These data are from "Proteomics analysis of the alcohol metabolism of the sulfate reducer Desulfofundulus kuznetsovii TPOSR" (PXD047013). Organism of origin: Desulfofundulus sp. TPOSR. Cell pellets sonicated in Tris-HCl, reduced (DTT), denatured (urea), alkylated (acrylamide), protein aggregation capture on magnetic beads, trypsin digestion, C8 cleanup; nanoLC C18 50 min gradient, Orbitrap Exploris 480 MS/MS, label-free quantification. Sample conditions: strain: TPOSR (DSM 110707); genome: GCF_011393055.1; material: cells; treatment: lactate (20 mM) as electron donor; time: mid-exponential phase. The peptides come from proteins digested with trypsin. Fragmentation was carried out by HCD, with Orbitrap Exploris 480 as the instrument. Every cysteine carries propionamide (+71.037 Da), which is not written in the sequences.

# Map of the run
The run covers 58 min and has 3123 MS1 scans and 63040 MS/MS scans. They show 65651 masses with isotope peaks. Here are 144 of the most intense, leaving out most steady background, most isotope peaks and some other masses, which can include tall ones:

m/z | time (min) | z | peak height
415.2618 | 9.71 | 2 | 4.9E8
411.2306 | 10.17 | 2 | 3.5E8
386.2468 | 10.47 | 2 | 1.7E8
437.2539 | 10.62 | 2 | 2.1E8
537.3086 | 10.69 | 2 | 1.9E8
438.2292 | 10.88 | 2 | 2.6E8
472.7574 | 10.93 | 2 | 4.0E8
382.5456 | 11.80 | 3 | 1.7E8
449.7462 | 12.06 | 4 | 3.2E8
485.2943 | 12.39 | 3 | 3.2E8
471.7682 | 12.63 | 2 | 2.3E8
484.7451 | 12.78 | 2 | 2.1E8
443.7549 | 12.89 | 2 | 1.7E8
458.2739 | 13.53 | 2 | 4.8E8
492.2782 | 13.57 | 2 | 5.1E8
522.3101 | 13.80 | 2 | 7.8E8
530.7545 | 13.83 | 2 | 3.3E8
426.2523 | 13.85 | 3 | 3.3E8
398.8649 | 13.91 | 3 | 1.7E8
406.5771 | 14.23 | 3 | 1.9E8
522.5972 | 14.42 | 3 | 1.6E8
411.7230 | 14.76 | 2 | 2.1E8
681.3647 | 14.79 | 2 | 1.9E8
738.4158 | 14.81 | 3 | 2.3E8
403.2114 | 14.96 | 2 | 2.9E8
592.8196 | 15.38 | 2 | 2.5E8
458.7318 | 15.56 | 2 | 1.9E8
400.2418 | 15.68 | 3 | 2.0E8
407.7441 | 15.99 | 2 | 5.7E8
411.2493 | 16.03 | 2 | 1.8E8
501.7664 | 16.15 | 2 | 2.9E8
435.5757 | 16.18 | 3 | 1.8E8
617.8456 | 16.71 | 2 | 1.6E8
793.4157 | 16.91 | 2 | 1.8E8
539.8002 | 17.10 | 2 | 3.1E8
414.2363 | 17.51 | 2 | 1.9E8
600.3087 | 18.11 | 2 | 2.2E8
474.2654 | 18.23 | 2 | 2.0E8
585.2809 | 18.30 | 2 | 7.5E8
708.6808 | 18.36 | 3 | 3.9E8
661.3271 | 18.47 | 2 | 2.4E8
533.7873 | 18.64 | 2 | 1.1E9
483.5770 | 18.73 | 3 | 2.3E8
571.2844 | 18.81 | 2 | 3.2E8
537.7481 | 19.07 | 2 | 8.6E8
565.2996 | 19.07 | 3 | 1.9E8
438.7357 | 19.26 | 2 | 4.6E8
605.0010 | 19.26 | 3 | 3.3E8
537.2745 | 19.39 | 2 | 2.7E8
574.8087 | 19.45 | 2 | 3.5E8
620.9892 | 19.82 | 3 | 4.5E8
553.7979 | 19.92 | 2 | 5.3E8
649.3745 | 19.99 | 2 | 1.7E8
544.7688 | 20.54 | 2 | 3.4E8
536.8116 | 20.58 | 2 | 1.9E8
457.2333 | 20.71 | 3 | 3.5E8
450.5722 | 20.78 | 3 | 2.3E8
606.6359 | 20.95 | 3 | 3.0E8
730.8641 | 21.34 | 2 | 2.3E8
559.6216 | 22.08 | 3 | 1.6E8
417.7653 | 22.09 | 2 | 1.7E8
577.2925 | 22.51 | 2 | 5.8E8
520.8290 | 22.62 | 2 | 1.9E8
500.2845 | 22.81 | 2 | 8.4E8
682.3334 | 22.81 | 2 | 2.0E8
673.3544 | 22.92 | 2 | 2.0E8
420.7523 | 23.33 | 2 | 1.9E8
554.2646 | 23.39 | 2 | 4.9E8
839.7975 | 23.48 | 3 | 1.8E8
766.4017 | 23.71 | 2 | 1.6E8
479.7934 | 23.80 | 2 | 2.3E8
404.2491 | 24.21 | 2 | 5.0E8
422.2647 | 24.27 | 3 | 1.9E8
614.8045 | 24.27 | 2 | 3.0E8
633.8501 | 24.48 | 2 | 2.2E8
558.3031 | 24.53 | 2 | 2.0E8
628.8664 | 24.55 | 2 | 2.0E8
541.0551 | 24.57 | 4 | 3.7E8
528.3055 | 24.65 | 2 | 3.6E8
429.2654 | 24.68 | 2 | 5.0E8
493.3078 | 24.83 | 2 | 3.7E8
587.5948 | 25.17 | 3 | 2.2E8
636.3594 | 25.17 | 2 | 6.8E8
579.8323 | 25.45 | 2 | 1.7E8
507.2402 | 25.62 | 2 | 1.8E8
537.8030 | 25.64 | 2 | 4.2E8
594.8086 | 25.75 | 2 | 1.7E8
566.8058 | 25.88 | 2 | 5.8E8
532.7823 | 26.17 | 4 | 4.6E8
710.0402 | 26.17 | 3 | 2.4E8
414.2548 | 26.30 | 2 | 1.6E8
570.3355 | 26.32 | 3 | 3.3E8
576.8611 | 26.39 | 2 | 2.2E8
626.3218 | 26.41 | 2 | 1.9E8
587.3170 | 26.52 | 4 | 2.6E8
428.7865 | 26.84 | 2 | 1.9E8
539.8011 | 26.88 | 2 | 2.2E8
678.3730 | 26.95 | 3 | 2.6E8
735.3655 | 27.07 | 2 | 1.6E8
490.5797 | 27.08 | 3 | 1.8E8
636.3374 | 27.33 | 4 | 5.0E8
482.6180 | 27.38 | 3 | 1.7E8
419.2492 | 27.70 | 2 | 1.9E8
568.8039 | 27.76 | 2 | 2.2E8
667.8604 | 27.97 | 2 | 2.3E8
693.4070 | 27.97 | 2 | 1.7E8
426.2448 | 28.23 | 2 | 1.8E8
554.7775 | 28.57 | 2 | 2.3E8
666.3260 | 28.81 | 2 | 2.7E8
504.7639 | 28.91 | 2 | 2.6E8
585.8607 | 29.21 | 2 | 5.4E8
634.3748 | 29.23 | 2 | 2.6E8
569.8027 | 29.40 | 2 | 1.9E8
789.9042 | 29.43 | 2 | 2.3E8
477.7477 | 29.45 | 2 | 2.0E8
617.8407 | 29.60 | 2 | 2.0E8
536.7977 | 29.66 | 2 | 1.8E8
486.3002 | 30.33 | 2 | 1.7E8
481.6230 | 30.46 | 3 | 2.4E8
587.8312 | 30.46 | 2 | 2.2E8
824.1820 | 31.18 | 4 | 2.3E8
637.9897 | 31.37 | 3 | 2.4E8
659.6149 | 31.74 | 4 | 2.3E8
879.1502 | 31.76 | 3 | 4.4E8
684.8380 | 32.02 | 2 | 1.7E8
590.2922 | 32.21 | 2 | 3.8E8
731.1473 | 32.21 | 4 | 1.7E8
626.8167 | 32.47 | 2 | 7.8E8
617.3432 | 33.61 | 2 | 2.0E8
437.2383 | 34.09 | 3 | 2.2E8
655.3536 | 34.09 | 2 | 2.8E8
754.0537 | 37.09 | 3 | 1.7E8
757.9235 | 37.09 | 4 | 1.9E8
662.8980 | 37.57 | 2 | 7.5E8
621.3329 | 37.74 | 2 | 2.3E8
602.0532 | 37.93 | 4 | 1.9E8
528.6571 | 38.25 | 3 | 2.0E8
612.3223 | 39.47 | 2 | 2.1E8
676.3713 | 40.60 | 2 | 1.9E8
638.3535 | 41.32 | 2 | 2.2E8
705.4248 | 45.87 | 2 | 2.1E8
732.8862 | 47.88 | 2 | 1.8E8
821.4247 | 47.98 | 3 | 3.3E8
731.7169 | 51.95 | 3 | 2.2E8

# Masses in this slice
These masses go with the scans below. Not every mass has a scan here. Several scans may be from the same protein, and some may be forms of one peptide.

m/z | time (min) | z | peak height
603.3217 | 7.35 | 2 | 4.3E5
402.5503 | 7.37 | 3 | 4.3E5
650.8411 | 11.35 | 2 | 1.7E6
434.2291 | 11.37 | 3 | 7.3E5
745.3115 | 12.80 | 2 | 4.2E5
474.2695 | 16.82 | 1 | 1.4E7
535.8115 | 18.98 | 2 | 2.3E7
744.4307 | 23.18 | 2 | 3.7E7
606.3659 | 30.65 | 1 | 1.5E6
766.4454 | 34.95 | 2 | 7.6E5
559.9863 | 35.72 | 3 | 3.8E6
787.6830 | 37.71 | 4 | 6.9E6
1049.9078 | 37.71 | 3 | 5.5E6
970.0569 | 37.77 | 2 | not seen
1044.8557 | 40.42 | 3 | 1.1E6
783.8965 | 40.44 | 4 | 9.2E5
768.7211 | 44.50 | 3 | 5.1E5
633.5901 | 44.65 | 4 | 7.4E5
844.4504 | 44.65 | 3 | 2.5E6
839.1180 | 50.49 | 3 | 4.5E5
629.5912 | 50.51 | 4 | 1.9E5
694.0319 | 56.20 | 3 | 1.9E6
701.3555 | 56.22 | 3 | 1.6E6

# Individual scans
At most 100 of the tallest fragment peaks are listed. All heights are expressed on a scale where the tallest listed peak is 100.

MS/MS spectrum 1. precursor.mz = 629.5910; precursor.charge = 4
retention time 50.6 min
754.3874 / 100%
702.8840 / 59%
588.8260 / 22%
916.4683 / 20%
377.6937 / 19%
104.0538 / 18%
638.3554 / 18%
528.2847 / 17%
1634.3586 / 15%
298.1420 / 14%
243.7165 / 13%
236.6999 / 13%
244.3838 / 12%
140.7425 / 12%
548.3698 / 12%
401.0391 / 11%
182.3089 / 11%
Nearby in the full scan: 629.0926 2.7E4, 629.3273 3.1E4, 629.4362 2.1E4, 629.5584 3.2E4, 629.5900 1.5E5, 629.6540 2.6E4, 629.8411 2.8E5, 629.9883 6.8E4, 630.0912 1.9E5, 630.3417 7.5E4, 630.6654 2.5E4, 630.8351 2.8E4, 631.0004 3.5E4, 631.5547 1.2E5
Ions assigned: 528.2847 [y4], 754.3874 [y6], 377.6937 [y6++], 588.8260 [b11++], 638.3554 [b12++], 702.8840 [b13++], 298.1420 [internal PEA], 104.0538 [imm M]
Likeliest peptide: HIGKQALLDEAVEMLIPEAYFK (prob. 0.60) or none of these (prob. 0.40)
Source protein: Trigger factor (tig, A0A1M6IYP4, Desulfofundulus thermosubterraneus), if the peptide is right

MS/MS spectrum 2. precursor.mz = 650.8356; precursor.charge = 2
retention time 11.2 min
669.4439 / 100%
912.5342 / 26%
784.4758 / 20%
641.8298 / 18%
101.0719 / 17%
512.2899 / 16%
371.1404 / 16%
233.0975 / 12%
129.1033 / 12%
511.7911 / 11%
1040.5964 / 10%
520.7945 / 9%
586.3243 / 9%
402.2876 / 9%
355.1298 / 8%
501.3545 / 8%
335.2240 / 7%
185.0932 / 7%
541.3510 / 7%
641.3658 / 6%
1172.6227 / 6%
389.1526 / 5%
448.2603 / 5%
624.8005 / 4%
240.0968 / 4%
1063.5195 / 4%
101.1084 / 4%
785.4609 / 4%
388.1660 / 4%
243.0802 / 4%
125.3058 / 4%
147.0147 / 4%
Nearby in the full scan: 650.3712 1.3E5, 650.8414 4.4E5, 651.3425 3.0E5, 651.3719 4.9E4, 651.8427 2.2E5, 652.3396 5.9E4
Ions assigned: 402.2876 [y3], 501.3545 [y4], 669.4439 [y6], 335.2240 [y6++], 784.4758 [y7], 912.5342 [y8], 1040.5964 [y9], 520.7945 [y9++], 586.3243 [y10++], 389.1526 [b3], 129.1033 [y1-H2O], 448.2603 [y8-NH3++], 511.7911 [y9-H2O++], 512.2899 [y9-NH3++], 243.0802 [b2-H2O], 371.1404 [b3-H2O], 233.0975 [a2], 641.8298 [prec-H2O++], 388.1660 [internal MQQ], 101.0719 [imm Q], 101.1084 [imm K]
Likeliest peptide: EMQQDPAVVRK (prob. 0.90)
Source protein: Trigger factor (tig, A0A1M6IYP4, Desulfofundulus thermosubterraneus)

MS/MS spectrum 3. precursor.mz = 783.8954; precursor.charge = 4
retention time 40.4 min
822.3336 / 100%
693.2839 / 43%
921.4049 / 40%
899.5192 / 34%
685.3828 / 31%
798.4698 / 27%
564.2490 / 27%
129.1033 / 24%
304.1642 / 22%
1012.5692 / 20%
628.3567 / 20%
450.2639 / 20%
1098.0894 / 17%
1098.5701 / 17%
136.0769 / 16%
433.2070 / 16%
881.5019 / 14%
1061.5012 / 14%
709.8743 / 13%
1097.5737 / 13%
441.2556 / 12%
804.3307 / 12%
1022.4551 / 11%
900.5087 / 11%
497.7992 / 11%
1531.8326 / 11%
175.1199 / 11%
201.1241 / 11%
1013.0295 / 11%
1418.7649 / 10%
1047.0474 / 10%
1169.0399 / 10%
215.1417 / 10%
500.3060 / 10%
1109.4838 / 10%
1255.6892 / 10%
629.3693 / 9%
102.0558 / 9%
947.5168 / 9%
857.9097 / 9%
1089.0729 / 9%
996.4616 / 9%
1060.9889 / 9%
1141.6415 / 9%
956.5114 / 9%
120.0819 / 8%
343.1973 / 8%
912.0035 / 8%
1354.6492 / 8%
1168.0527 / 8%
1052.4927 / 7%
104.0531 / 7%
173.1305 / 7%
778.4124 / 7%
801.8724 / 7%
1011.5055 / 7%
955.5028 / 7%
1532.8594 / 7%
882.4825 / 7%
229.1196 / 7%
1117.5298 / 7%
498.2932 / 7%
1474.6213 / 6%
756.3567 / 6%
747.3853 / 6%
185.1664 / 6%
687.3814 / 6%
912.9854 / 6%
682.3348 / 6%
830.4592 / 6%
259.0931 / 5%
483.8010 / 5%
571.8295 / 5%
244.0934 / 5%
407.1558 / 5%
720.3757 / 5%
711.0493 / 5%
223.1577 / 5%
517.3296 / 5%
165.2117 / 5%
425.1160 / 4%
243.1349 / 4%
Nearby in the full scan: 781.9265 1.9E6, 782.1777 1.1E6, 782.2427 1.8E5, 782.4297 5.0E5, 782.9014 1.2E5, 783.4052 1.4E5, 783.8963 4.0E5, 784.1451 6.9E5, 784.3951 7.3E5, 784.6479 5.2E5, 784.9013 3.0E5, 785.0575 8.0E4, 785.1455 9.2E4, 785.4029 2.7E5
Ions assigned: 175.1199 [y1], 304.1642 [y2], 433.2070 [y3], 564.2490 [y4], 693.2839 [y5], 822.3336 [y6], 921.4049 [y7], 1022.4551 [y8], 1109.4838 [y9], 857.9097 [y14++], 996.4616 [y16++], 1060.9889 [y17++], 1117.5298 [y18++], 1168.0527 [y19++], 201.1241 [b3++], 500.3060 [b4], 628.3567 [b5], 685.3828 [b6], 343.1973 [b6++], 798.4698 [b7], 899.5192 [b8], 450.2639 [b8++], 1141.6415 [b10], 1255.6892 [b11], 1418.7649 [b12], 709.8743 [b12++], 1531.8326 [b13], 830.4592 [b14++], 912.0035 [b15++], 804.3307 [y6-H2O], 881.5019 [b8-H2O], 882.4825 [b8-NH3], 441.2556 [b8-H2O++], 497.7992 [b9-H2O++], 498.2932 [b9-NH3++], 1047.0474 [b18-H2O++], 1097.5737 [b19-H2O++], 215.1417 [internal LT], 229.1196 [internal VE], 243.1349 [internal LE], 244.0934 [internal EN], 259.0931 [internal EE], 407.1558 [internal ENY], 102.0558 [imm E], 104.0531 [imm M], 136.0769 [imm Y]
Likeliest peptide: RLMVQGLTLENYLKYSNSTVEEMEER (prob. 0.99)
Source protein: Trigger factor (tig, A0A1M6IYP4, Desulfofundulus thermosubterraneus)

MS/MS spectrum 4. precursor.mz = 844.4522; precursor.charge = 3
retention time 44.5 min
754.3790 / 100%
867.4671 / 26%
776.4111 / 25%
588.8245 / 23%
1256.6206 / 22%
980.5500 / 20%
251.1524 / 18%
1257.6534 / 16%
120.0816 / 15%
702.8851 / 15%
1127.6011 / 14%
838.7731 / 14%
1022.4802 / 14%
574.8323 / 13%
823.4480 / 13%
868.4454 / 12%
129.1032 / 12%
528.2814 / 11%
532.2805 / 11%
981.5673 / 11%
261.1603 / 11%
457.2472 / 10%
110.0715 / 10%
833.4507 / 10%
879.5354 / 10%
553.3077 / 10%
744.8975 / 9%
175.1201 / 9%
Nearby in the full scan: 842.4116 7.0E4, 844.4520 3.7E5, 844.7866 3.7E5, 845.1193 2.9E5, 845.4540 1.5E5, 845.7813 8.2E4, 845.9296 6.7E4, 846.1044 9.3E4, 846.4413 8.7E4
Ions assigned: 457.2472 [y3], 528.2814 [y4], 754.3790 [y6], 867.4671 [y7], 980.5500 [y8], 1127.6011 [y9], 1256.6206 [y10], 251.1524 [b2], 553.3077 [b10++], 588.8245 [b11++], 702.8851 [b13++], 776.4111 [b14++], 129.1032 [y1-H2O], 838.7731 [prec-NH3+++], 110.0715 [imm H], 120.0816 [imm F]
Likeliest peptide: HIGKQALLDEAVEM(+15.99)LIPEAYFK (prob. 0.90)
Source protein: Trigger factor (tig, A0A1M6IYP4, Desulfofundulus thermosubterraneus)

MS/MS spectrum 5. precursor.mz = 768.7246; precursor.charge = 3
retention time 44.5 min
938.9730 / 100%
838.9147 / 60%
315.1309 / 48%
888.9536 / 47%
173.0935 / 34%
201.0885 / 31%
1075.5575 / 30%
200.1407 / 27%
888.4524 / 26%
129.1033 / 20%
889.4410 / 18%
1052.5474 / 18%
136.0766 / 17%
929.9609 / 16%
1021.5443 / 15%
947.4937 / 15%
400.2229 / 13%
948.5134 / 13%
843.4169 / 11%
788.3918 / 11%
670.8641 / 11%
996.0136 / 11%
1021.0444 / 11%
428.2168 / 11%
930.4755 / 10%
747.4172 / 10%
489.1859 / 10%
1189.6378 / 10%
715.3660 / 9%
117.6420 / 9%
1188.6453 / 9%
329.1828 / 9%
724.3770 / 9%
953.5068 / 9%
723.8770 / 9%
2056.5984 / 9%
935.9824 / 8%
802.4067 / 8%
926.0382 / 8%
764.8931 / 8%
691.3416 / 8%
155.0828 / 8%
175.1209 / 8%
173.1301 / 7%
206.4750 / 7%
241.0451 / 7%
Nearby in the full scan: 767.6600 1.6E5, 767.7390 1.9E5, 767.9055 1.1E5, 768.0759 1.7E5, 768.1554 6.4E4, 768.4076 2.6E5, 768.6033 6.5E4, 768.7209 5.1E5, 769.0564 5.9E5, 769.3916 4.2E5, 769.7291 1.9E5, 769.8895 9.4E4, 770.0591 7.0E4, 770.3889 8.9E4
Ions assigned: 747.4172 [y6], 947.4937 [y8], 1075.5575 [y9], 1188.6453 [y10], 723.8770 [y12++], 788.3918 [y13++], 838.9147 [y14++], 888.4524 [y15++], 938.9730 [y16++], 1052.5474 [y18++], 201.0885 [b2], 315.1309 [b3], 428.2168 [b4], 129.1033 [y1-H2O], 200.1407 [y2-H2O], 930.4755 [y8-NH3], 715.3660 [y12-NH3++], 929.9609 [y16-H2O++], 173.0935 [a2], 400.2229 [a4], 329.1828 [internal NIT], 489.1859 [internal TEEE], 724.3770 [y12++ isotope], 888.9536 [y15++ isotope]
Likeliest peptide: AENITVTEEEIQAEIERMAK (prob. 0.99)
Source protein: Trigger factor (tig, A0A1M6IYP4, Desulfofundulus thermosubterraneus)

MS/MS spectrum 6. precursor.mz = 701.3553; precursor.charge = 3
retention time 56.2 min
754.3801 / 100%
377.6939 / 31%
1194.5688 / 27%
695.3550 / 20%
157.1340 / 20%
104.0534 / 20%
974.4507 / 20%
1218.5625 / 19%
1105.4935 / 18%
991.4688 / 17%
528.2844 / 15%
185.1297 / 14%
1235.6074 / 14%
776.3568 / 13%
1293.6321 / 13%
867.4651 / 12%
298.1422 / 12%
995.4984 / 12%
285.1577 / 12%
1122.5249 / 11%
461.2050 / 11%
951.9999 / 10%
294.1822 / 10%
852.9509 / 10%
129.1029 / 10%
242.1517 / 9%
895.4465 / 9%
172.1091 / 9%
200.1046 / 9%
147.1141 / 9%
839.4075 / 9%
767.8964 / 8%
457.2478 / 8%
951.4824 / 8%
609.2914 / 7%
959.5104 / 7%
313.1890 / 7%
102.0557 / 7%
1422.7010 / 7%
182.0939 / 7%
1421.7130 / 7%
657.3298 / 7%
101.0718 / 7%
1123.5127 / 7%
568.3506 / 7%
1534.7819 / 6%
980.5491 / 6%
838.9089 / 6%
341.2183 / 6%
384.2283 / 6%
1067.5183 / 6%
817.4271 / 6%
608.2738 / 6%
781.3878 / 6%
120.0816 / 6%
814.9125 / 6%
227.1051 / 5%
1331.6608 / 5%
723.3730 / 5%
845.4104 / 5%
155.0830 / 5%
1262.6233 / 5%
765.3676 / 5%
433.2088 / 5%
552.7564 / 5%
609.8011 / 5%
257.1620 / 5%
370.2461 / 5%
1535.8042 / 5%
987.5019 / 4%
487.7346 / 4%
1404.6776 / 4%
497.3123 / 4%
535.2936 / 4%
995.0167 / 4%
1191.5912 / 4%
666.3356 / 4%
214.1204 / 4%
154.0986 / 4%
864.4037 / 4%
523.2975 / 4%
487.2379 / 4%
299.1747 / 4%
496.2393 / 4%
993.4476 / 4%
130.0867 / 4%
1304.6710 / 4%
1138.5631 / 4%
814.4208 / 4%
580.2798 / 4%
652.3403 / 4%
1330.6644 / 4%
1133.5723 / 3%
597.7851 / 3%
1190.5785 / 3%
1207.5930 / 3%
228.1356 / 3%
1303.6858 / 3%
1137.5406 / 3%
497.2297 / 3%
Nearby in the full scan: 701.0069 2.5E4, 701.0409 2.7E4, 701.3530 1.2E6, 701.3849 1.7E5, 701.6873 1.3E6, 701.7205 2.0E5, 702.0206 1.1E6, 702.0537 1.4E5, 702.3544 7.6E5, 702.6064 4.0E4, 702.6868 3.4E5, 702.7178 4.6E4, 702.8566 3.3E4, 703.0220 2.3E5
Against scan 4, the neutral mass is about 429.29 Da lighter. The peaks in common include that scan's y3, y4, y6, y7 and y8.
Ions assigned: 147.1141 [y1], 294.1822 [y2], 457.2478 [y3], 528.2844 [y4], 657.3298 [y5], 754.3801 [y6], 377.6939 [y6++], 867.4651 [y7], 980.5491 [y8], 1262.6233 [y10], 781.3878 [y13++], 838.9089 [y14++], 895.4465 [y15++], 951.9999 [y16++], 987.5019 [y17++], 200.1046 [b2], 313.1890 [b3], 991.4688 [b9], 1122.5249 [b10], 1235.6074 [b11], 129.1029 [y1-H2O], 130.0867 [y1-NH3], 182.0939 [b2-H2O], 523.2975 [b5-H2O], 652.3403 [b6-H2O], 723.3730 [b7-H2O], 974.4507 [b9-NH3], 1105.4935 [b10-NH3], 1218.5625 [b11-NH3], 1330.6644 [b12-H2O], 1331.6608 [b12-NH3], 101.0718 [a1], 172.1091 [a2], 695.3550 [prec-H2O+++], 157.1340 [internal AL-CO], 185.1297 [internal AL], 227.1051 [internal PE], 298.1422 [internal PEA], 461.2050 [internal PEAY], 608.2738 [internal PEAYF], 102.0557 [imm E], 104.0534 [imm M], 120.0816 [imm F], 839.4075 [y14++ isotope]
Likeliest peptide: QALLDEAVEMLIPEAYFK with a sodium ion in place of a proton (+21.982 Da) (unlocalised) (prob. 0.90)
Source protein: Trigger factor (tig, A0A1M6IYP4, Desulfofundulus thermosubterraneus)

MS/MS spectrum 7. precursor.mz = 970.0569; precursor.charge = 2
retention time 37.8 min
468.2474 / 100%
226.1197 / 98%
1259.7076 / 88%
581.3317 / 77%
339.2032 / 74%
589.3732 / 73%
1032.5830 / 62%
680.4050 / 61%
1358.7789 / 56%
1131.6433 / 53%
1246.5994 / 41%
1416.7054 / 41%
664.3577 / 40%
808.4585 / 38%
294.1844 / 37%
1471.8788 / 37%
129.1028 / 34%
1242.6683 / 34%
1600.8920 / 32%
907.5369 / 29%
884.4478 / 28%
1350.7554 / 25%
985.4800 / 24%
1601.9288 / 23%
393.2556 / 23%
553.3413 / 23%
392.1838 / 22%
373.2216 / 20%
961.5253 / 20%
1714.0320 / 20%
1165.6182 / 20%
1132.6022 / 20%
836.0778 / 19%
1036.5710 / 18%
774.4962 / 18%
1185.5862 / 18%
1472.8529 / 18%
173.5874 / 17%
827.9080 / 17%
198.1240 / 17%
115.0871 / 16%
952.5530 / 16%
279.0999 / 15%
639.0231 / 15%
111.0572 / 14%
Ions assigned: 294.1844 [y2], 393.2556 [y3], 589.3732 [y5], 774.4962 [y7], 1032.5830 [y9], 1131.6433 [y10], 1259.7076 [y11], 1358.7789 [y12], 1471.8788 [y13], 1600.8920 [y14], 226.1197 [b2], 339.2032 [b3], 468.2474 [b4], 581.3317 [b5], 680.4050 [b6], 808.4585 [b7], 907.5369 [b8], 1036.5710 [b9], 1165.6182 [b10], 1350.7554 [b12], 129.1028 [y1-H2O], 1242.6683 [y11-NH3], 198.1240 [a2], 553.3413 [a5], 961.5253 [prec-NH3++]
Likeliest peptide: PQLELVQVEEGKPVVFK (prob. 0.99)
Source protein: Trigger factor (tig, A0A1M6IYP4, Desulfofundulus thermosubterraneus)

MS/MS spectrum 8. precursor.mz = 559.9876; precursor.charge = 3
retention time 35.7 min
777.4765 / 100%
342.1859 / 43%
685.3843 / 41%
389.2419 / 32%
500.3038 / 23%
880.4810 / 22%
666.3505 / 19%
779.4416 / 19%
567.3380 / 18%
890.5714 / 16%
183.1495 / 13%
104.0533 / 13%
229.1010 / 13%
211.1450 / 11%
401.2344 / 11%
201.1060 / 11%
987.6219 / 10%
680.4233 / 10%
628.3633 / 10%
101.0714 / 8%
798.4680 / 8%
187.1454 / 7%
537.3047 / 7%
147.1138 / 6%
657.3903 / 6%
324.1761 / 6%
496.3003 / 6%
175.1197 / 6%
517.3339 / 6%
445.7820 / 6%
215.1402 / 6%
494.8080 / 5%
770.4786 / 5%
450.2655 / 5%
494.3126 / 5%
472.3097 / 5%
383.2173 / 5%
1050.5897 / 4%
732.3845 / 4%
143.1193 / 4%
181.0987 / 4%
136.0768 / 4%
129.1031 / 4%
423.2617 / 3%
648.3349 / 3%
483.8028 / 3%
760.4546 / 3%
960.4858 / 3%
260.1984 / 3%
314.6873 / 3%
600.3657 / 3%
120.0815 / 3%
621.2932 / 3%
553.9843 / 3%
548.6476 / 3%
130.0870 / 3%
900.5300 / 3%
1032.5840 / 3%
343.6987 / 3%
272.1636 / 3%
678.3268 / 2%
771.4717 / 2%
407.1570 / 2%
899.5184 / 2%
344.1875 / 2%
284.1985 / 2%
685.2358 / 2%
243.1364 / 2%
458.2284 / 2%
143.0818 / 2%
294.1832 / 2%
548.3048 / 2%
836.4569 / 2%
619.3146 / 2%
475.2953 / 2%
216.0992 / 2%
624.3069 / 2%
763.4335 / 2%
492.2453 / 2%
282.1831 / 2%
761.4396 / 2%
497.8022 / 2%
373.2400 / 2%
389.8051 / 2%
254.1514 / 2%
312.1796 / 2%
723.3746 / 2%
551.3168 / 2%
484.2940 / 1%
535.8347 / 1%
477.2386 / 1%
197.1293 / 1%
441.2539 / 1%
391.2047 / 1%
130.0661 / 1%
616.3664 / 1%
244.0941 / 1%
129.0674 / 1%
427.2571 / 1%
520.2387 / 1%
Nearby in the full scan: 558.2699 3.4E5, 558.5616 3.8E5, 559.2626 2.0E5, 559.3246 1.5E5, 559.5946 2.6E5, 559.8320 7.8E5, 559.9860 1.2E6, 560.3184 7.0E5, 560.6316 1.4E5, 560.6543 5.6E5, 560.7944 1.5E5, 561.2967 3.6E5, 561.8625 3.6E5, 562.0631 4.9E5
Compared with scan 3, the neutral mass is about 1454.61 Da lighter. Shared peaks include scan 3's b4, b5, b6, b7, b8 and b8++.
Ions assigned: 147.1138 [y1], 260.1984 [y2], 423.2617 [y3], 537.3047 [y4], 666.3505 [y5], 779.4416 [y6], 880.4810 [y7], 1050.5897 [y9], 401.2344 [b3], 500.3038 [b4], 628.3633 [b5], 314.6873 [b5++], 685.3843 [b6], 798.4680 [b7], 899.5184 [b8], 450.2655 [b8++], 129.1031 [y1-H2O], 130.0870 [y1-NH3], 648.3349 [y5-H2O], 1032.5840 [y9-H2O], 441.2539 [b8-H2O++], 497.8022 [b9-H2O++], 373.2400 [a3], 472.3097 [a4], 600.3657 [a5], 657.3903 [a6], 770.4786 [a7], 553.9843 [prec-H2O+++], 254.1514 [internal GLT-H2O], 272.1636 [internal GLT], 407.1570 [internal ENY], 458.2284 [internal TLEN], 101.0714 [imm Q], 104.0533 [imm M], 136.0768 [imm Y]
Likeliest peptide: RLMVQGLTLENYLK (prob. 0.99)
Source protein: Trigger factor (tig, A0A1M6IYP4, Desulfofundulus thermosubterraneus)

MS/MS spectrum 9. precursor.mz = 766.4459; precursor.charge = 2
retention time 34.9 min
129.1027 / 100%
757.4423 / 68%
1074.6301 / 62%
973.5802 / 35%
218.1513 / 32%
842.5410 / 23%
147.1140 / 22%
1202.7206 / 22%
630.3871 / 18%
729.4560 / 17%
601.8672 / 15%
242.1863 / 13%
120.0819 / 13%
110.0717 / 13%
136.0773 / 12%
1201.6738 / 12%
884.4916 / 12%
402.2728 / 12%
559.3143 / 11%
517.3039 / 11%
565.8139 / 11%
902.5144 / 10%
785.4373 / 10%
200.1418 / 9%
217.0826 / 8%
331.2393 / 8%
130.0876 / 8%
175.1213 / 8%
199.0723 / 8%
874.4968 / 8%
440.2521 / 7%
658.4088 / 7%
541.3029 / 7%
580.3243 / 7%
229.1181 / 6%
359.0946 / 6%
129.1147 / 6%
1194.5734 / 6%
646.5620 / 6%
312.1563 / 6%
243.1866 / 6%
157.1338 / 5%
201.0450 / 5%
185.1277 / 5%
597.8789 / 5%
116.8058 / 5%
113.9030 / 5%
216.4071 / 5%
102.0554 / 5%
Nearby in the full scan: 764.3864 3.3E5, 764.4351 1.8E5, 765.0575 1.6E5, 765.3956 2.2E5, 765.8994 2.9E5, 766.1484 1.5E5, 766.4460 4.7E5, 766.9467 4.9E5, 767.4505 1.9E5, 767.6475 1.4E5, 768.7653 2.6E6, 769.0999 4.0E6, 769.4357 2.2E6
Ions assigned: 147.1140 [y1], 218.1513 [y2], 331.2393 [y3], 402.2728 [y4], 517.3039 [y5], 630.3871 [y6], 729.4560 [y7], 842.5410 [y8], 973.5802 [y9], 1074.6301 [y10], 1202.7206 [y11], 601.8672 [y11++], 658.4088 [y12++], 217.0826 [b2], 559.3143 [b5], 902.5144 [b8], 565.8139 [b10++], 129.1027 [y1-H2O], 130.0876 [y1-NH3], 200.1418 [y2-H2O], 199.0723 [b2-H2O], 312.1563 [b3-H2O], 440.2521 [b4-H2O], 541.3029 [b5-H2O], 884.4916 [b8-H2O], 102.0554 [a1], 757.4423 [prec-H2O++], 229.1181 [internal LD], 242.1863 [internal LK]
Likeliest peptide: ESLKTMLVLDAIAK (prob. 0.99)
Source protein: Trigger factor (tig, A0A1M6IYP4, Desulfofundulus thermosubterraneus)

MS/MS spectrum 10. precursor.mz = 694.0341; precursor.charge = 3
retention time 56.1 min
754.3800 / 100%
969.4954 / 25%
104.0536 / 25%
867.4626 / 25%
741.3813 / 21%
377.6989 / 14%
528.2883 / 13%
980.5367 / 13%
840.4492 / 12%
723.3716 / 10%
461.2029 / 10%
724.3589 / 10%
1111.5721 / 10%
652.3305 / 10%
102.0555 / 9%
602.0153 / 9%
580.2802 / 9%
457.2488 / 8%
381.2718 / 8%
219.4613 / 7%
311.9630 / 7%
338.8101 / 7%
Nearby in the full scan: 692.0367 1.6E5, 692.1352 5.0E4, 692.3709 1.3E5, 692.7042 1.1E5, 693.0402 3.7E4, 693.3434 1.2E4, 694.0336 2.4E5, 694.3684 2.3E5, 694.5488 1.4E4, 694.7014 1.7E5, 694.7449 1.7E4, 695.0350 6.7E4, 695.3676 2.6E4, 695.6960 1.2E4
Against scan 6, the neutral mass is about 21.96 Da lighter. Recurring here: that scan's y3, y4, y6, y6++, y7 and y8. Moved by the same mass: scan 6's b9 to 969.4954.
Ions assigned: 457.2488 [y3], 528.2883 [y4], 754.3800 [y6], 377.6989 [y6++], 867.4626 [y7], 980.5367 [y8], 1111.5721 [y9], 741.3813 [b7], 840.4492 [b8], 969.4954 [b9], 652.3305 [b6-H2O], 723.3716 [b7-H2O], 724.3589 [b7-NH3], 461.2029 [internal PEAY], 102.0555 [imm E], 104.0536 [imm M]
Likeliest peptide: QALLDEAVEMLIPEAYFK (prob. 0.90)
Source protein: Trigger factor (tig, A0A1M6IYP4, Desulfofundulus thermosubterraneus)

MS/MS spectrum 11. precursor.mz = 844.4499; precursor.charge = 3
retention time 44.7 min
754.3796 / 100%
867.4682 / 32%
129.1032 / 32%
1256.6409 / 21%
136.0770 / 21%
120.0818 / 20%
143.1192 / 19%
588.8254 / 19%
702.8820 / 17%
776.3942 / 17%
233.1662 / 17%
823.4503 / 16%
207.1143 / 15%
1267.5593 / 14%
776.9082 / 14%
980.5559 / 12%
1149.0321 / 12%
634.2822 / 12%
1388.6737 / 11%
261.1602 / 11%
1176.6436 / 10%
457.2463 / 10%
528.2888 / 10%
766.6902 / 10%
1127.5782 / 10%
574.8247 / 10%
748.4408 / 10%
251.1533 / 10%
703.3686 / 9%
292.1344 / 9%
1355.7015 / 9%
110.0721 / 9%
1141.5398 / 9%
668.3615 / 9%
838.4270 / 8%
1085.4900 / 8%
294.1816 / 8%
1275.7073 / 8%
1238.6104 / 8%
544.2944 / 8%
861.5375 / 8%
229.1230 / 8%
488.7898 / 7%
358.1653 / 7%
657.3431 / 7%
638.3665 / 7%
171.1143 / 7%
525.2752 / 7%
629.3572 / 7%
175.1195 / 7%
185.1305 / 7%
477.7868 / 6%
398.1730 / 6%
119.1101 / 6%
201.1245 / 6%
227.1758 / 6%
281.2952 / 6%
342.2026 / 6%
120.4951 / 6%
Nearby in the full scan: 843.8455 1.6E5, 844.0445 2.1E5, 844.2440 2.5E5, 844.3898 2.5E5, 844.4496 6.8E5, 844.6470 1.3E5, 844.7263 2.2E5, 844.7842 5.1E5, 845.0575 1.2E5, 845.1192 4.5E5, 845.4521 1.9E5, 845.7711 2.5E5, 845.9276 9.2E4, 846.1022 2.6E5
The same precursor as scan 4 and at about the same time. The peaks in common include scan 4's b14++, y3, y4, y6, y7, y8, y9 and y10.
Ions assigned: 294.1816 [y2], 457.2463 [y3], 229.1230 [y3++], 528.2888 [y4], 754.3796 [y6], 867.4682 [y7], 980.5559 [y8], 1127.5782 [y9], 1256.6409 [y10], 1355.7015 [y11], 251.1533 [b2], 748.4408 [b7], 861.5375 [b8], 488.7898 [b9++], 1176.6436 [b11], 588.8254 [b11++], 1275.7073 [b12], 638.3665 [b12++], 702.8820 [b13++], 776.3942 [b14++], 129.1032 [y1-H2O], 1238.6104 [y10-H2O], 544.2944 [b10-H2O++], 629.3572 [b12-H2O++], 838.4270 [prec-H2O+++], 143.1192 [internal IG-CO], 171.1143 [internal IG], 185.1305 [internal AL], 227.1758 [internal LL], 342.2026 [internal LLD], 358.1653 [internal LDE], 110.0721 [imm H], 120.0818 [imm F], 136.0770 [imm Y]
Likeliest peptide: HIGKQALLDEAVEM(+15.99)LIPEAYFK (prob. 0.99)
Source protein: Trigger factor (tig, A0A1M6IYP4, Desulfofundulus thermosubterraneus)

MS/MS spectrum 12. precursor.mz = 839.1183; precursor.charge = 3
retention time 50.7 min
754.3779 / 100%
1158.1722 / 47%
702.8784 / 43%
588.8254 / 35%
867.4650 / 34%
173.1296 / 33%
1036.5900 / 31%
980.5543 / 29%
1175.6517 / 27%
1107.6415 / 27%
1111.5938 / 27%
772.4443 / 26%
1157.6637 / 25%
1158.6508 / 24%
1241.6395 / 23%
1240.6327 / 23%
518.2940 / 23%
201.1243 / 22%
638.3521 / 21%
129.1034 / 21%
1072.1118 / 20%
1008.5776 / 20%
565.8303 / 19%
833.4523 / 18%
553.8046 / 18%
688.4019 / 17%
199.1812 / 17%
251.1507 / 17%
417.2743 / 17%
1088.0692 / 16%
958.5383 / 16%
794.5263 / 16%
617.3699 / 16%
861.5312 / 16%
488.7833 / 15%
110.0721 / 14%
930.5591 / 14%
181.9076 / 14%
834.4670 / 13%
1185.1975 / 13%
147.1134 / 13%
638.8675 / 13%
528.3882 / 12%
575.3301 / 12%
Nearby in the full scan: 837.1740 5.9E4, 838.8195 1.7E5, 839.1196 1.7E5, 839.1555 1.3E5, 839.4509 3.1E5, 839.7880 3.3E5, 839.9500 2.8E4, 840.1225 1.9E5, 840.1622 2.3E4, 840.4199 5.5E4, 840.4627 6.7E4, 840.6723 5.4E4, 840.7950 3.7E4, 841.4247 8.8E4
Against scan 11, the neutral mass is about 15.99 Da lighter. The peaks in common include that scan's b8, b9++, b11++, b12++, b13++, y6, y7 and y8. Moved by the same mass: that scan's y9 to 1111.5938, y10 to 1240.6327.
Ions assigned: 147.1134 [y1], 754.3779 [y6], 867.4650 [y7], 980.5543 [y8], 1111.5938 [y9], 1240.6327 [y10], 251.1507 [b2], 861.5312 [b8], 488.7833 [b9++], 588.8254 [b11++], 638.3521 [b12++], 702.8784 [b13++], 129.1034 [y1-H2O], 958.5383 [b9-H2O], 110.0721 [imm H], 1241.6395 [y10 isotope]
Likeliest peptide: HIGKQALLDEAVEMLIPEAYFK (prob. 0.90)
Source protein: Trigger factor (tig, A0A1M6IYP4, Desulfofundulus thermosubterraneus)

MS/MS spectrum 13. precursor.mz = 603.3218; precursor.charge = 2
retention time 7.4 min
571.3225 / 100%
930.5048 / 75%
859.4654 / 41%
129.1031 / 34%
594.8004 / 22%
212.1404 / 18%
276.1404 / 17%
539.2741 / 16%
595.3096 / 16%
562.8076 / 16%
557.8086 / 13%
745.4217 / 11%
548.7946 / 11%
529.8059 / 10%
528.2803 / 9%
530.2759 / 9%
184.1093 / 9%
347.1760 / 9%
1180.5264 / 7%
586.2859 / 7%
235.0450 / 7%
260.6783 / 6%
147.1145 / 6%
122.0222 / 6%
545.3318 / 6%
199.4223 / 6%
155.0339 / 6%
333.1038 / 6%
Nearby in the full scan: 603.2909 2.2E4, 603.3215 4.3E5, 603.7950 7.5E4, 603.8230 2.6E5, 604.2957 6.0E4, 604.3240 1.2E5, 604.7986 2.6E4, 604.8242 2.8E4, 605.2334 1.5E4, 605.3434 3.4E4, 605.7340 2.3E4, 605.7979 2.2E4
Ions assigned: 147.1145 [y1], 545.3318 [y4], 745.4217 [y6], 859.4654 [y7], 930.5048 [y8], 529.8059 [y9++], 276.1404 [b2], 347.1760 [b3], 530.2759 [b9++], 129.1031 [y1-H2O], 212.1404 [b2-CH4SO], 571.3225 [prec-CH4SO++], 594.8004 [prec-NH3++], 528.2803 [internal ERIE]
Likeliest peptide: M(+15.99)KANAERIEK (prob. 0.99)
Source protein: Trigger factor (tig, A0A1M6IYP4, Desulfofundulus thermosubterraneus)

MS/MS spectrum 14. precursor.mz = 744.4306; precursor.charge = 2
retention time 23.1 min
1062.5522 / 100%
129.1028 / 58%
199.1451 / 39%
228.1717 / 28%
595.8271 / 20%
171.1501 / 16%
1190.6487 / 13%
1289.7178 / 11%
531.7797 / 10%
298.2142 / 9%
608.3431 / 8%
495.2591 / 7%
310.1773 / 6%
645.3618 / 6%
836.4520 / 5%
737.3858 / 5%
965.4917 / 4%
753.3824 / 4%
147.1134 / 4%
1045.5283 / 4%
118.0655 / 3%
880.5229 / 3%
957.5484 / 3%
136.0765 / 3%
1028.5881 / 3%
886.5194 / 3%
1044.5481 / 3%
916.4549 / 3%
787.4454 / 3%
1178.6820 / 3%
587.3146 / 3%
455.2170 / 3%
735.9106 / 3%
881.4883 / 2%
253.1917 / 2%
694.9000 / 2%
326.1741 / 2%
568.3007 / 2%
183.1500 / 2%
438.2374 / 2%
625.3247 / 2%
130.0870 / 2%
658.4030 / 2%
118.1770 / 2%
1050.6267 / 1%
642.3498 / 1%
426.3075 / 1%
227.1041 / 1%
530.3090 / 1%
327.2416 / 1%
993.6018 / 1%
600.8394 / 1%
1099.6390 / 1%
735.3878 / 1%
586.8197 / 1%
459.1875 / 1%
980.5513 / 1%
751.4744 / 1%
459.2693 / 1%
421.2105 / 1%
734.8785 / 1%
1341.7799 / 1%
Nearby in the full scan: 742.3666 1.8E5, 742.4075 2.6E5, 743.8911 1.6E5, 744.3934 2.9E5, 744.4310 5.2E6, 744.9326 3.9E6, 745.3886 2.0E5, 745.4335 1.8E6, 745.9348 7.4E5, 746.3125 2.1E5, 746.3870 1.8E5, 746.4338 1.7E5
Ions assigned: 147.1134 [y1], 310.1773 [y2], 438.2374 [y3], 495.2591 [y4], 608.3431 [y5], 737.3858 [y6], 836.4520 [y7], 965.4917 [y8], 1062.5522 [y9], 531.7797 [y9++], 1190.6487 [y10], 595.8271 [y10++], 1289.7178 [y11], 645.3618 [y11++], 694.9000 [y12++], 199.1451 [b2], 298.2142 [b3], 426.3075 [b4], 751.4744 [b7], 880.5229 [b8], 993.6018 [b9], 1050.6267 [b10], 1178.6820 [b11], 129.1028 [y1-H2O], 130.0870 [y1-NH3], 421.2105 [y3-NH3], 1044.5481 [y9-H2O], 1045.5283 [y9-NH3], 586.8197 [y10-H2O++], 587.3146 [y10-NH3++], 171.1501 [a2], 735.9106 [prec-NH3++], 227.1041 [internal PE], 228.1717 [internal VK], 326.1741 [internal PEV], 327.2416 [internal VVK], 455.2170 [internal PEVE], 568.3007 [internal PEVEL], 625.3247 [internal PEVELG], 136.0765 [imm Y]
Likeliest peptide: VVVKPEVELGQYK (prob. 0.99)
Source protein: Trigger factor (tig, A0A1M6IYP4, Desulfofundulus thermosubterraneus)

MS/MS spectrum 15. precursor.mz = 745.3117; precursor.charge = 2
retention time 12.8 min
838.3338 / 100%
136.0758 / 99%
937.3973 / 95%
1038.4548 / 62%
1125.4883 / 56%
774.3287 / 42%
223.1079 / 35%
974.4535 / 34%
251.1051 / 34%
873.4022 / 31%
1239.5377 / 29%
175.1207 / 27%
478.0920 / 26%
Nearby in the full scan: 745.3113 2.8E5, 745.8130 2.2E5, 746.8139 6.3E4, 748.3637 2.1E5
Ions assigned: 175.1207 [y1], 838.3338 [y6], 937.3973 [y7], 1038.4548 [y8], 1125.4883 [y9], 1239.5377 [y10], 251.1051 [b2], 873.4022 [y7-CH4SO], 974.4535 [y8-CH4SO], 223.1079 [a2], 136.0758 [imm Y]
Likeliest peptide: YSNSTVEEM(+15.99)EER (prob. 0.99)
Source protein: Trigger factor (tig, A0A1M6IYP4, Desulfofundulus thermosubterraneus)

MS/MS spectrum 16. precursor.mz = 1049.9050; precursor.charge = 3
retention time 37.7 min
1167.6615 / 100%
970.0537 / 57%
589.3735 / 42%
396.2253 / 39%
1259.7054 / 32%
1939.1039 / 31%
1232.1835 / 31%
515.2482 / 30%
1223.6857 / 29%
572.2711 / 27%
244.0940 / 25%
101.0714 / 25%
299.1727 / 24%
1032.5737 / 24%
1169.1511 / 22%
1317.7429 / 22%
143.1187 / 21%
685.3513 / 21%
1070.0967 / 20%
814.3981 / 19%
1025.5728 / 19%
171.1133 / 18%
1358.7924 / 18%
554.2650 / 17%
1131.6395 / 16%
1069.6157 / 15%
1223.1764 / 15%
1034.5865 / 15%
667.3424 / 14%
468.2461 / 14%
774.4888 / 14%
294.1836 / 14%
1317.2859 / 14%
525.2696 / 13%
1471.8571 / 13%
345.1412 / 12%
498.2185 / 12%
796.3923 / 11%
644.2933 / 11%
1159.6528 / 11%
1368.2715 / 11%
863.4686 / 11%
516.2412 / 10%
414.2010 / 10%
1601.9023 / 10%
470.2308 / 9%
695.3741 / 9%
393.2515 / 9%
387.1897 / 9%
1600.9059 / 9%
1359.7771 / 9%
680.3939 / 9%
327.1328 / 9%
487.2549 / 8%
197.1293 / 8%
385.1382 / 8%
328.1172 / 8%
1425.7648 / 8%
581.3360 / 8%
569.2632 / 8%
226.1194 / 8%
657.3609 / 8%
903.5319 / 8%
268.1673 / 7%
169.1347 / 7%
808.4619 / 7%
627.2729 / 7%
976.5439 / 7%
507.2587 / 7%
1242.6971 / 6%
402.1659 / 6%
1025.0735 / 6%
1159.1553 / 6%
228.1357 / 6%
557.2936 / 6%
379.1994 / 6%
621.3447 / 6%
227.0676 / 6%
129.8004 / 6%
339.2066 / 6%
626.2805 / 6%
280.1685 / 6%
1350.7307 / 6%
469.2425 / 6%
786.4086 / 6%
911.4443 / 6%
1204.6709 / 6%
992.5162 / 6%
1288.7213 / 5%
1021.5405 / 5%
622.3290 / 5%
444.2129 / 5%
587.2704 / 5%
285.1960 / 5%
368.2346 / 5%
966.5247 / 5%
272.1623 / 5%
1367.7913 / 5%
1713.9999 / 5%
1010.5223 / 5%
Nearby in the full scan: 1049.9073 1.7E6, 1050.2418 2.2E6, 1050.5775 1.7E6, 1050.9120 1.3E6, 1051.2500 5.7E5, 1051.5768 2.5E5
Relative to scan 7, the neutral mass is about 1208.59 Da heavier. Recurring here: scan 7's y5, y7, y9, y10, y11, y12, y13 and y14.
Ions assigned: 294.1836 [y2], 393.2515 [y3], 197.1293 [y3++], 589.3735 [y5], 774.4888 [y7], 903.5319 [y8], 1032.5737 [y9], 1131.6395 [y10], 1259.7054 [y11], 1358.7924 [y12], 1471.8571 [y13], 1600.9059 [y14], 1713.9999 [y15], 1939.1039 [y17], 970.0537 [y17++], 1069.6157 [y19++], 1167.6615 [y21++], 1232.1835 [y22++], 1288.7213 [y23++], 171.1133 [b2], 299.1727 [b3], 414.2010 [b4], 515.2482 [b5], 572.2711 [b6], 685.3513 [b7], 814.3981 [b8], 911.4443 [b9], 1010.5223 [b10], 621.3447 [y11-H2O++], 1025.0735 [y18-H2O++], 1025.5728 [y18-NH3++], 1159.1553 [y21-NH3++], 1223.1764 [y22-H2O++], 1223.6857 [y22-NH3++], 498.2185 [b5-NH3], 554.2650 [b6-H2O], 667.3424 [b7-H2O], 796.3923 [b8-H2O], 992.5162 [b10-H2O], 143.1187 [a2], 487.2549 [a5], 657.3609 [a7], 226.1194 [internal QP], 228.1357 [internal VQ], 244.0940 [internal QD], 268.1673 [internal PVA], 272.1623 [internal TGI], 327.1328 [internal QDT-H2O], 339.2066 [internal PQL], 345.1412 [internal QDT], 387.1897 [internal DTGI], 396.2253 [internal PVAQ], 402.1659 [internal QDTG], 444.2129 [internal VQDT], 468.2461 [internal PQLE], 581.3360 [internal PQLEL], 101.0714 [imm Q], 1159.6528 [y21-NH3++ isotope], 1601.9023 [y14 isotope]
Likeliest peptide: AVQDTGIEPVAQPQLELVQVEEGKPVVFK (prob. 0.99)
Source protein: Trigger factor (tig, A0A1M6IYP4, Desulfofundulus thermosubterraneus)

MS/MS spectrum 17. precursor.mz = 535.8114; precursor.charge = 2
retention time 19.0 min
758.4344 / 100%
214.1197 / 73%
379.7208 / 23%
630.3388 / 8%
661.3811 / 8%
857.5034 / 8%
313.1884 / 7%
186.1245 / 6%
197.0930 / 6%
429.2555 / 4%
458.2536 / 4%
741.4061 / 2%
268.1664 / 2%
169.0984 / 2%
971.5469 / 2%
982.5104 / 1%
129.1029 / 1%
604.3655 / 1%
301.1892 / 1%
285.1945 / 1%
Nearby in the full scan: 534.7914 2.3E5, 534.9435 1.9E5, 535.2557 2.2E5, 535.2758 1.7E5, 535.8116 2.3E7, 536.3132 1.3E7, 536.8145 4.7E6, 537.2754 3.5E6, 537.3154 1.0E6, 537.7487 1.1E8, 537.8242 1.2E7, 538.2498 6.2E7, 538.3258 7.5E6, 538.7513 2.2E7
Ions assigned: 301.1892 [y3], 604.3655 [y5], 661.3811 [y6], 758.4344 [y7], 379.7208 [y7++], 857.5034 [y8], 429.2555 [y8++], 971.5469 [y9], 214.1197 [b2], 313.1884 [b3], 129.1029 [y1-H2O], 741.4061 [y7-NH3], 197.0930 [b2-NH3], 186.1245 [a2], 285.1945 [a3], 458.2536 [internal PGFR]
Likeliest peptide: VNVPGFRPGK (prob. 0.99)
Source protein: Trigger factor (tig, A0A1M6IYP4, Desulfofundulus thermosubterraneus)

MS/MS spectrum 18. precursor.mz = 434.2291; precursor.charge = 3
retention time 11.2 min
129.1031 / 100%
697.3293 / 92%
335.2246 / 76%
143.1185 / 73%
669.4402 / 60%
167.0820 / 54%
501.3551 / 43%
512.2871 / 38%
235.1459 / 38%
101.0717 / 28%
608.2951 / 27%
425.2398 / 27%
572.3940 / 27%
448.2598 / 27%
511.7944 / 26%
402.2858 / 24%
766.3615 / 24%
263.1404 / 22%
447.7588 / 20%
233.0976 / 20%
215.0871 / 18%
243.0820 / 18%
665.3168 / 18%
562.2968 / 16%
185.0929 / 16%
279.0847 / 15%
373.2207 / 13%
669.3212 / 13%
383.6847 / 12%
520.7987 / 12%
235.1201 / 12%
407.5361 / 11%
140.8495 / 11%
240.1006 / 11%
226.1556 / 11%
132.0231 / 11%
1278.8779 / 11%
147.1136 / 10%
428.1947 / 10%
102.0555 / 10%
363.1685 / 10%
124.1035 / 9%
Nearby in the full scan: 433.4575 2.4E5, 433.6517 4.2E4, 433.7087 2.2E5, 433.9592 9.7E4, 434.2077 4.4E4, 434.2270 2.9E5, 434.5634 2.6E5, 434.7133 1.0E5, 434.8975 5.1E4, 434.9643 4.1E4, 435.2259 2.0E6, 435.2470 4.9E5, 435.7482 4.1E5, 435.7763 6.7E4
The same neutral mass as scan 2, at another charge and at about the same time. The peaks in common include scan 2's y3, y4, y6, y6++ and y9++.
Ions assigned: 147.1136 [y1], 402.2858 [y3], 501.3551 [y4], 572.3940 [y5], 669.4402 [y6], 335.2246 [y6++], 520.7987 [y9++], 129.1031 [y1-H2O], 447.7588 [y8-H2O++], 448.2598 [y8-NH3++], 511.7944 [y9-H2O++], 512.2871 [y9-NH3++], 243.0820 [b2-H2O], 102.0555 [a1], 233.0976 [a2], 101.0717 [imm Q]
Likeliest peptide: EMQQDPAVVRK (prob. 0.99)
Source protein: Trigger factor (tig, A0A1M6IYP4, Desulfofundulus thermosubterraneus)

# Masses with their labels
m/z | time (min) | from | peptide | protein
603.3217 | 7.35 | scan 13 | M(+15.99)KANAERIEK | tig
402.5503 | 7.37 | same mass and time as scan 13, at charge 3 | M(+15.99)KANAERIEK | tig
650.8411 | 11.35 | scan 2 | EMQQDPAVVRK | tig
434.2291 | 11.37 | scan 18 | EMQQDPAVVRK | tig
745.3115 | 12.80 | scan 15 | YSNSTVEEM(+15.99)EER | tig
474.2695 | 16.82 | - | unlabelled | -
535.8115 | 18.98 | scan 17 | VNVPGFRPGK | tig
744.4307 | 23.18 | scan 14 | VVVKPEVELGQYK | tig
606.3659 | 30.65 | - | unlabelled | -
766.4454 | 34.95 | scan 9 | ESLKTMLVLDAIAK | tig
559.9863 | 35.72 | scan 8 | RLMVQGLTLENYLK | tig
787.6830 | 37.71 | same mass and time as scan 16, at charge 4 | AVQDTGIEPVAQPQLELVQVEEGKPVVFK | tig
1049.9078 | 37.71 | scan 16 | AVQDTGIEPVAQPQLELVQVEEGKPVVFK | tig
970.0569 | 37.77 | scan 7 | PQLELVQVEEGKPVVFK | tig
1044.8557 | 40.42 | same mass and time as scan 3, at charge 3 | RLMVQGLTLENYLKYSNSTVEEMEER | tig
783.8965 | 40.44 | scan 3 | RLMVQGLTLENYLKYSNSTVEEMEER | tig
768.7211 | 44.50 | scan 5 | AENITVTEEEIQAEIERMAK | tig
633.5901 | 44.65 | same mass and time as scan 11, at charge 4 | HIGKQALLDEAVEM(+15.99)LIPEAYFK | tig
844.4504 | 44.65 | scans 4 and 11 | HIGKQALLDEAVEM(+15.99)LIPEAYFK | tig
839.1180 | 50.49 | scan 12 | HIGKQALLDEAVEMLIPEAYFK | tig
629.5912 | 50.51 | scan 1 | HIGKQALLDEAVEMLIPEAYFK (uncertain) | tig, if the peptide is right
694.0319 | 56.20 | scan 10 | QALLDEAVEMLIPEAYFK | tig
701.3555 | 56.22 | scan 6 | QALLDEAVEMLIPEAYFK with a sodium ion in place of a proton (+21.982 Da); the site is not settled | tig

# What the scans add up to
- Scans 2, 3, 4, 5, 6, 7, 8, 9, 10, 11, 12, 13, 14, 15, 16, 17 and 18: 13 peptides of Trigger factor (tig, A0A1M6IYP4, Desulfofundulus thermosubterraneus). These scans cover residues 1-10, 39-48, 57-107, 110-122, 322-347 and 354-398 of its 438 residues. Scan 1 may belong here too.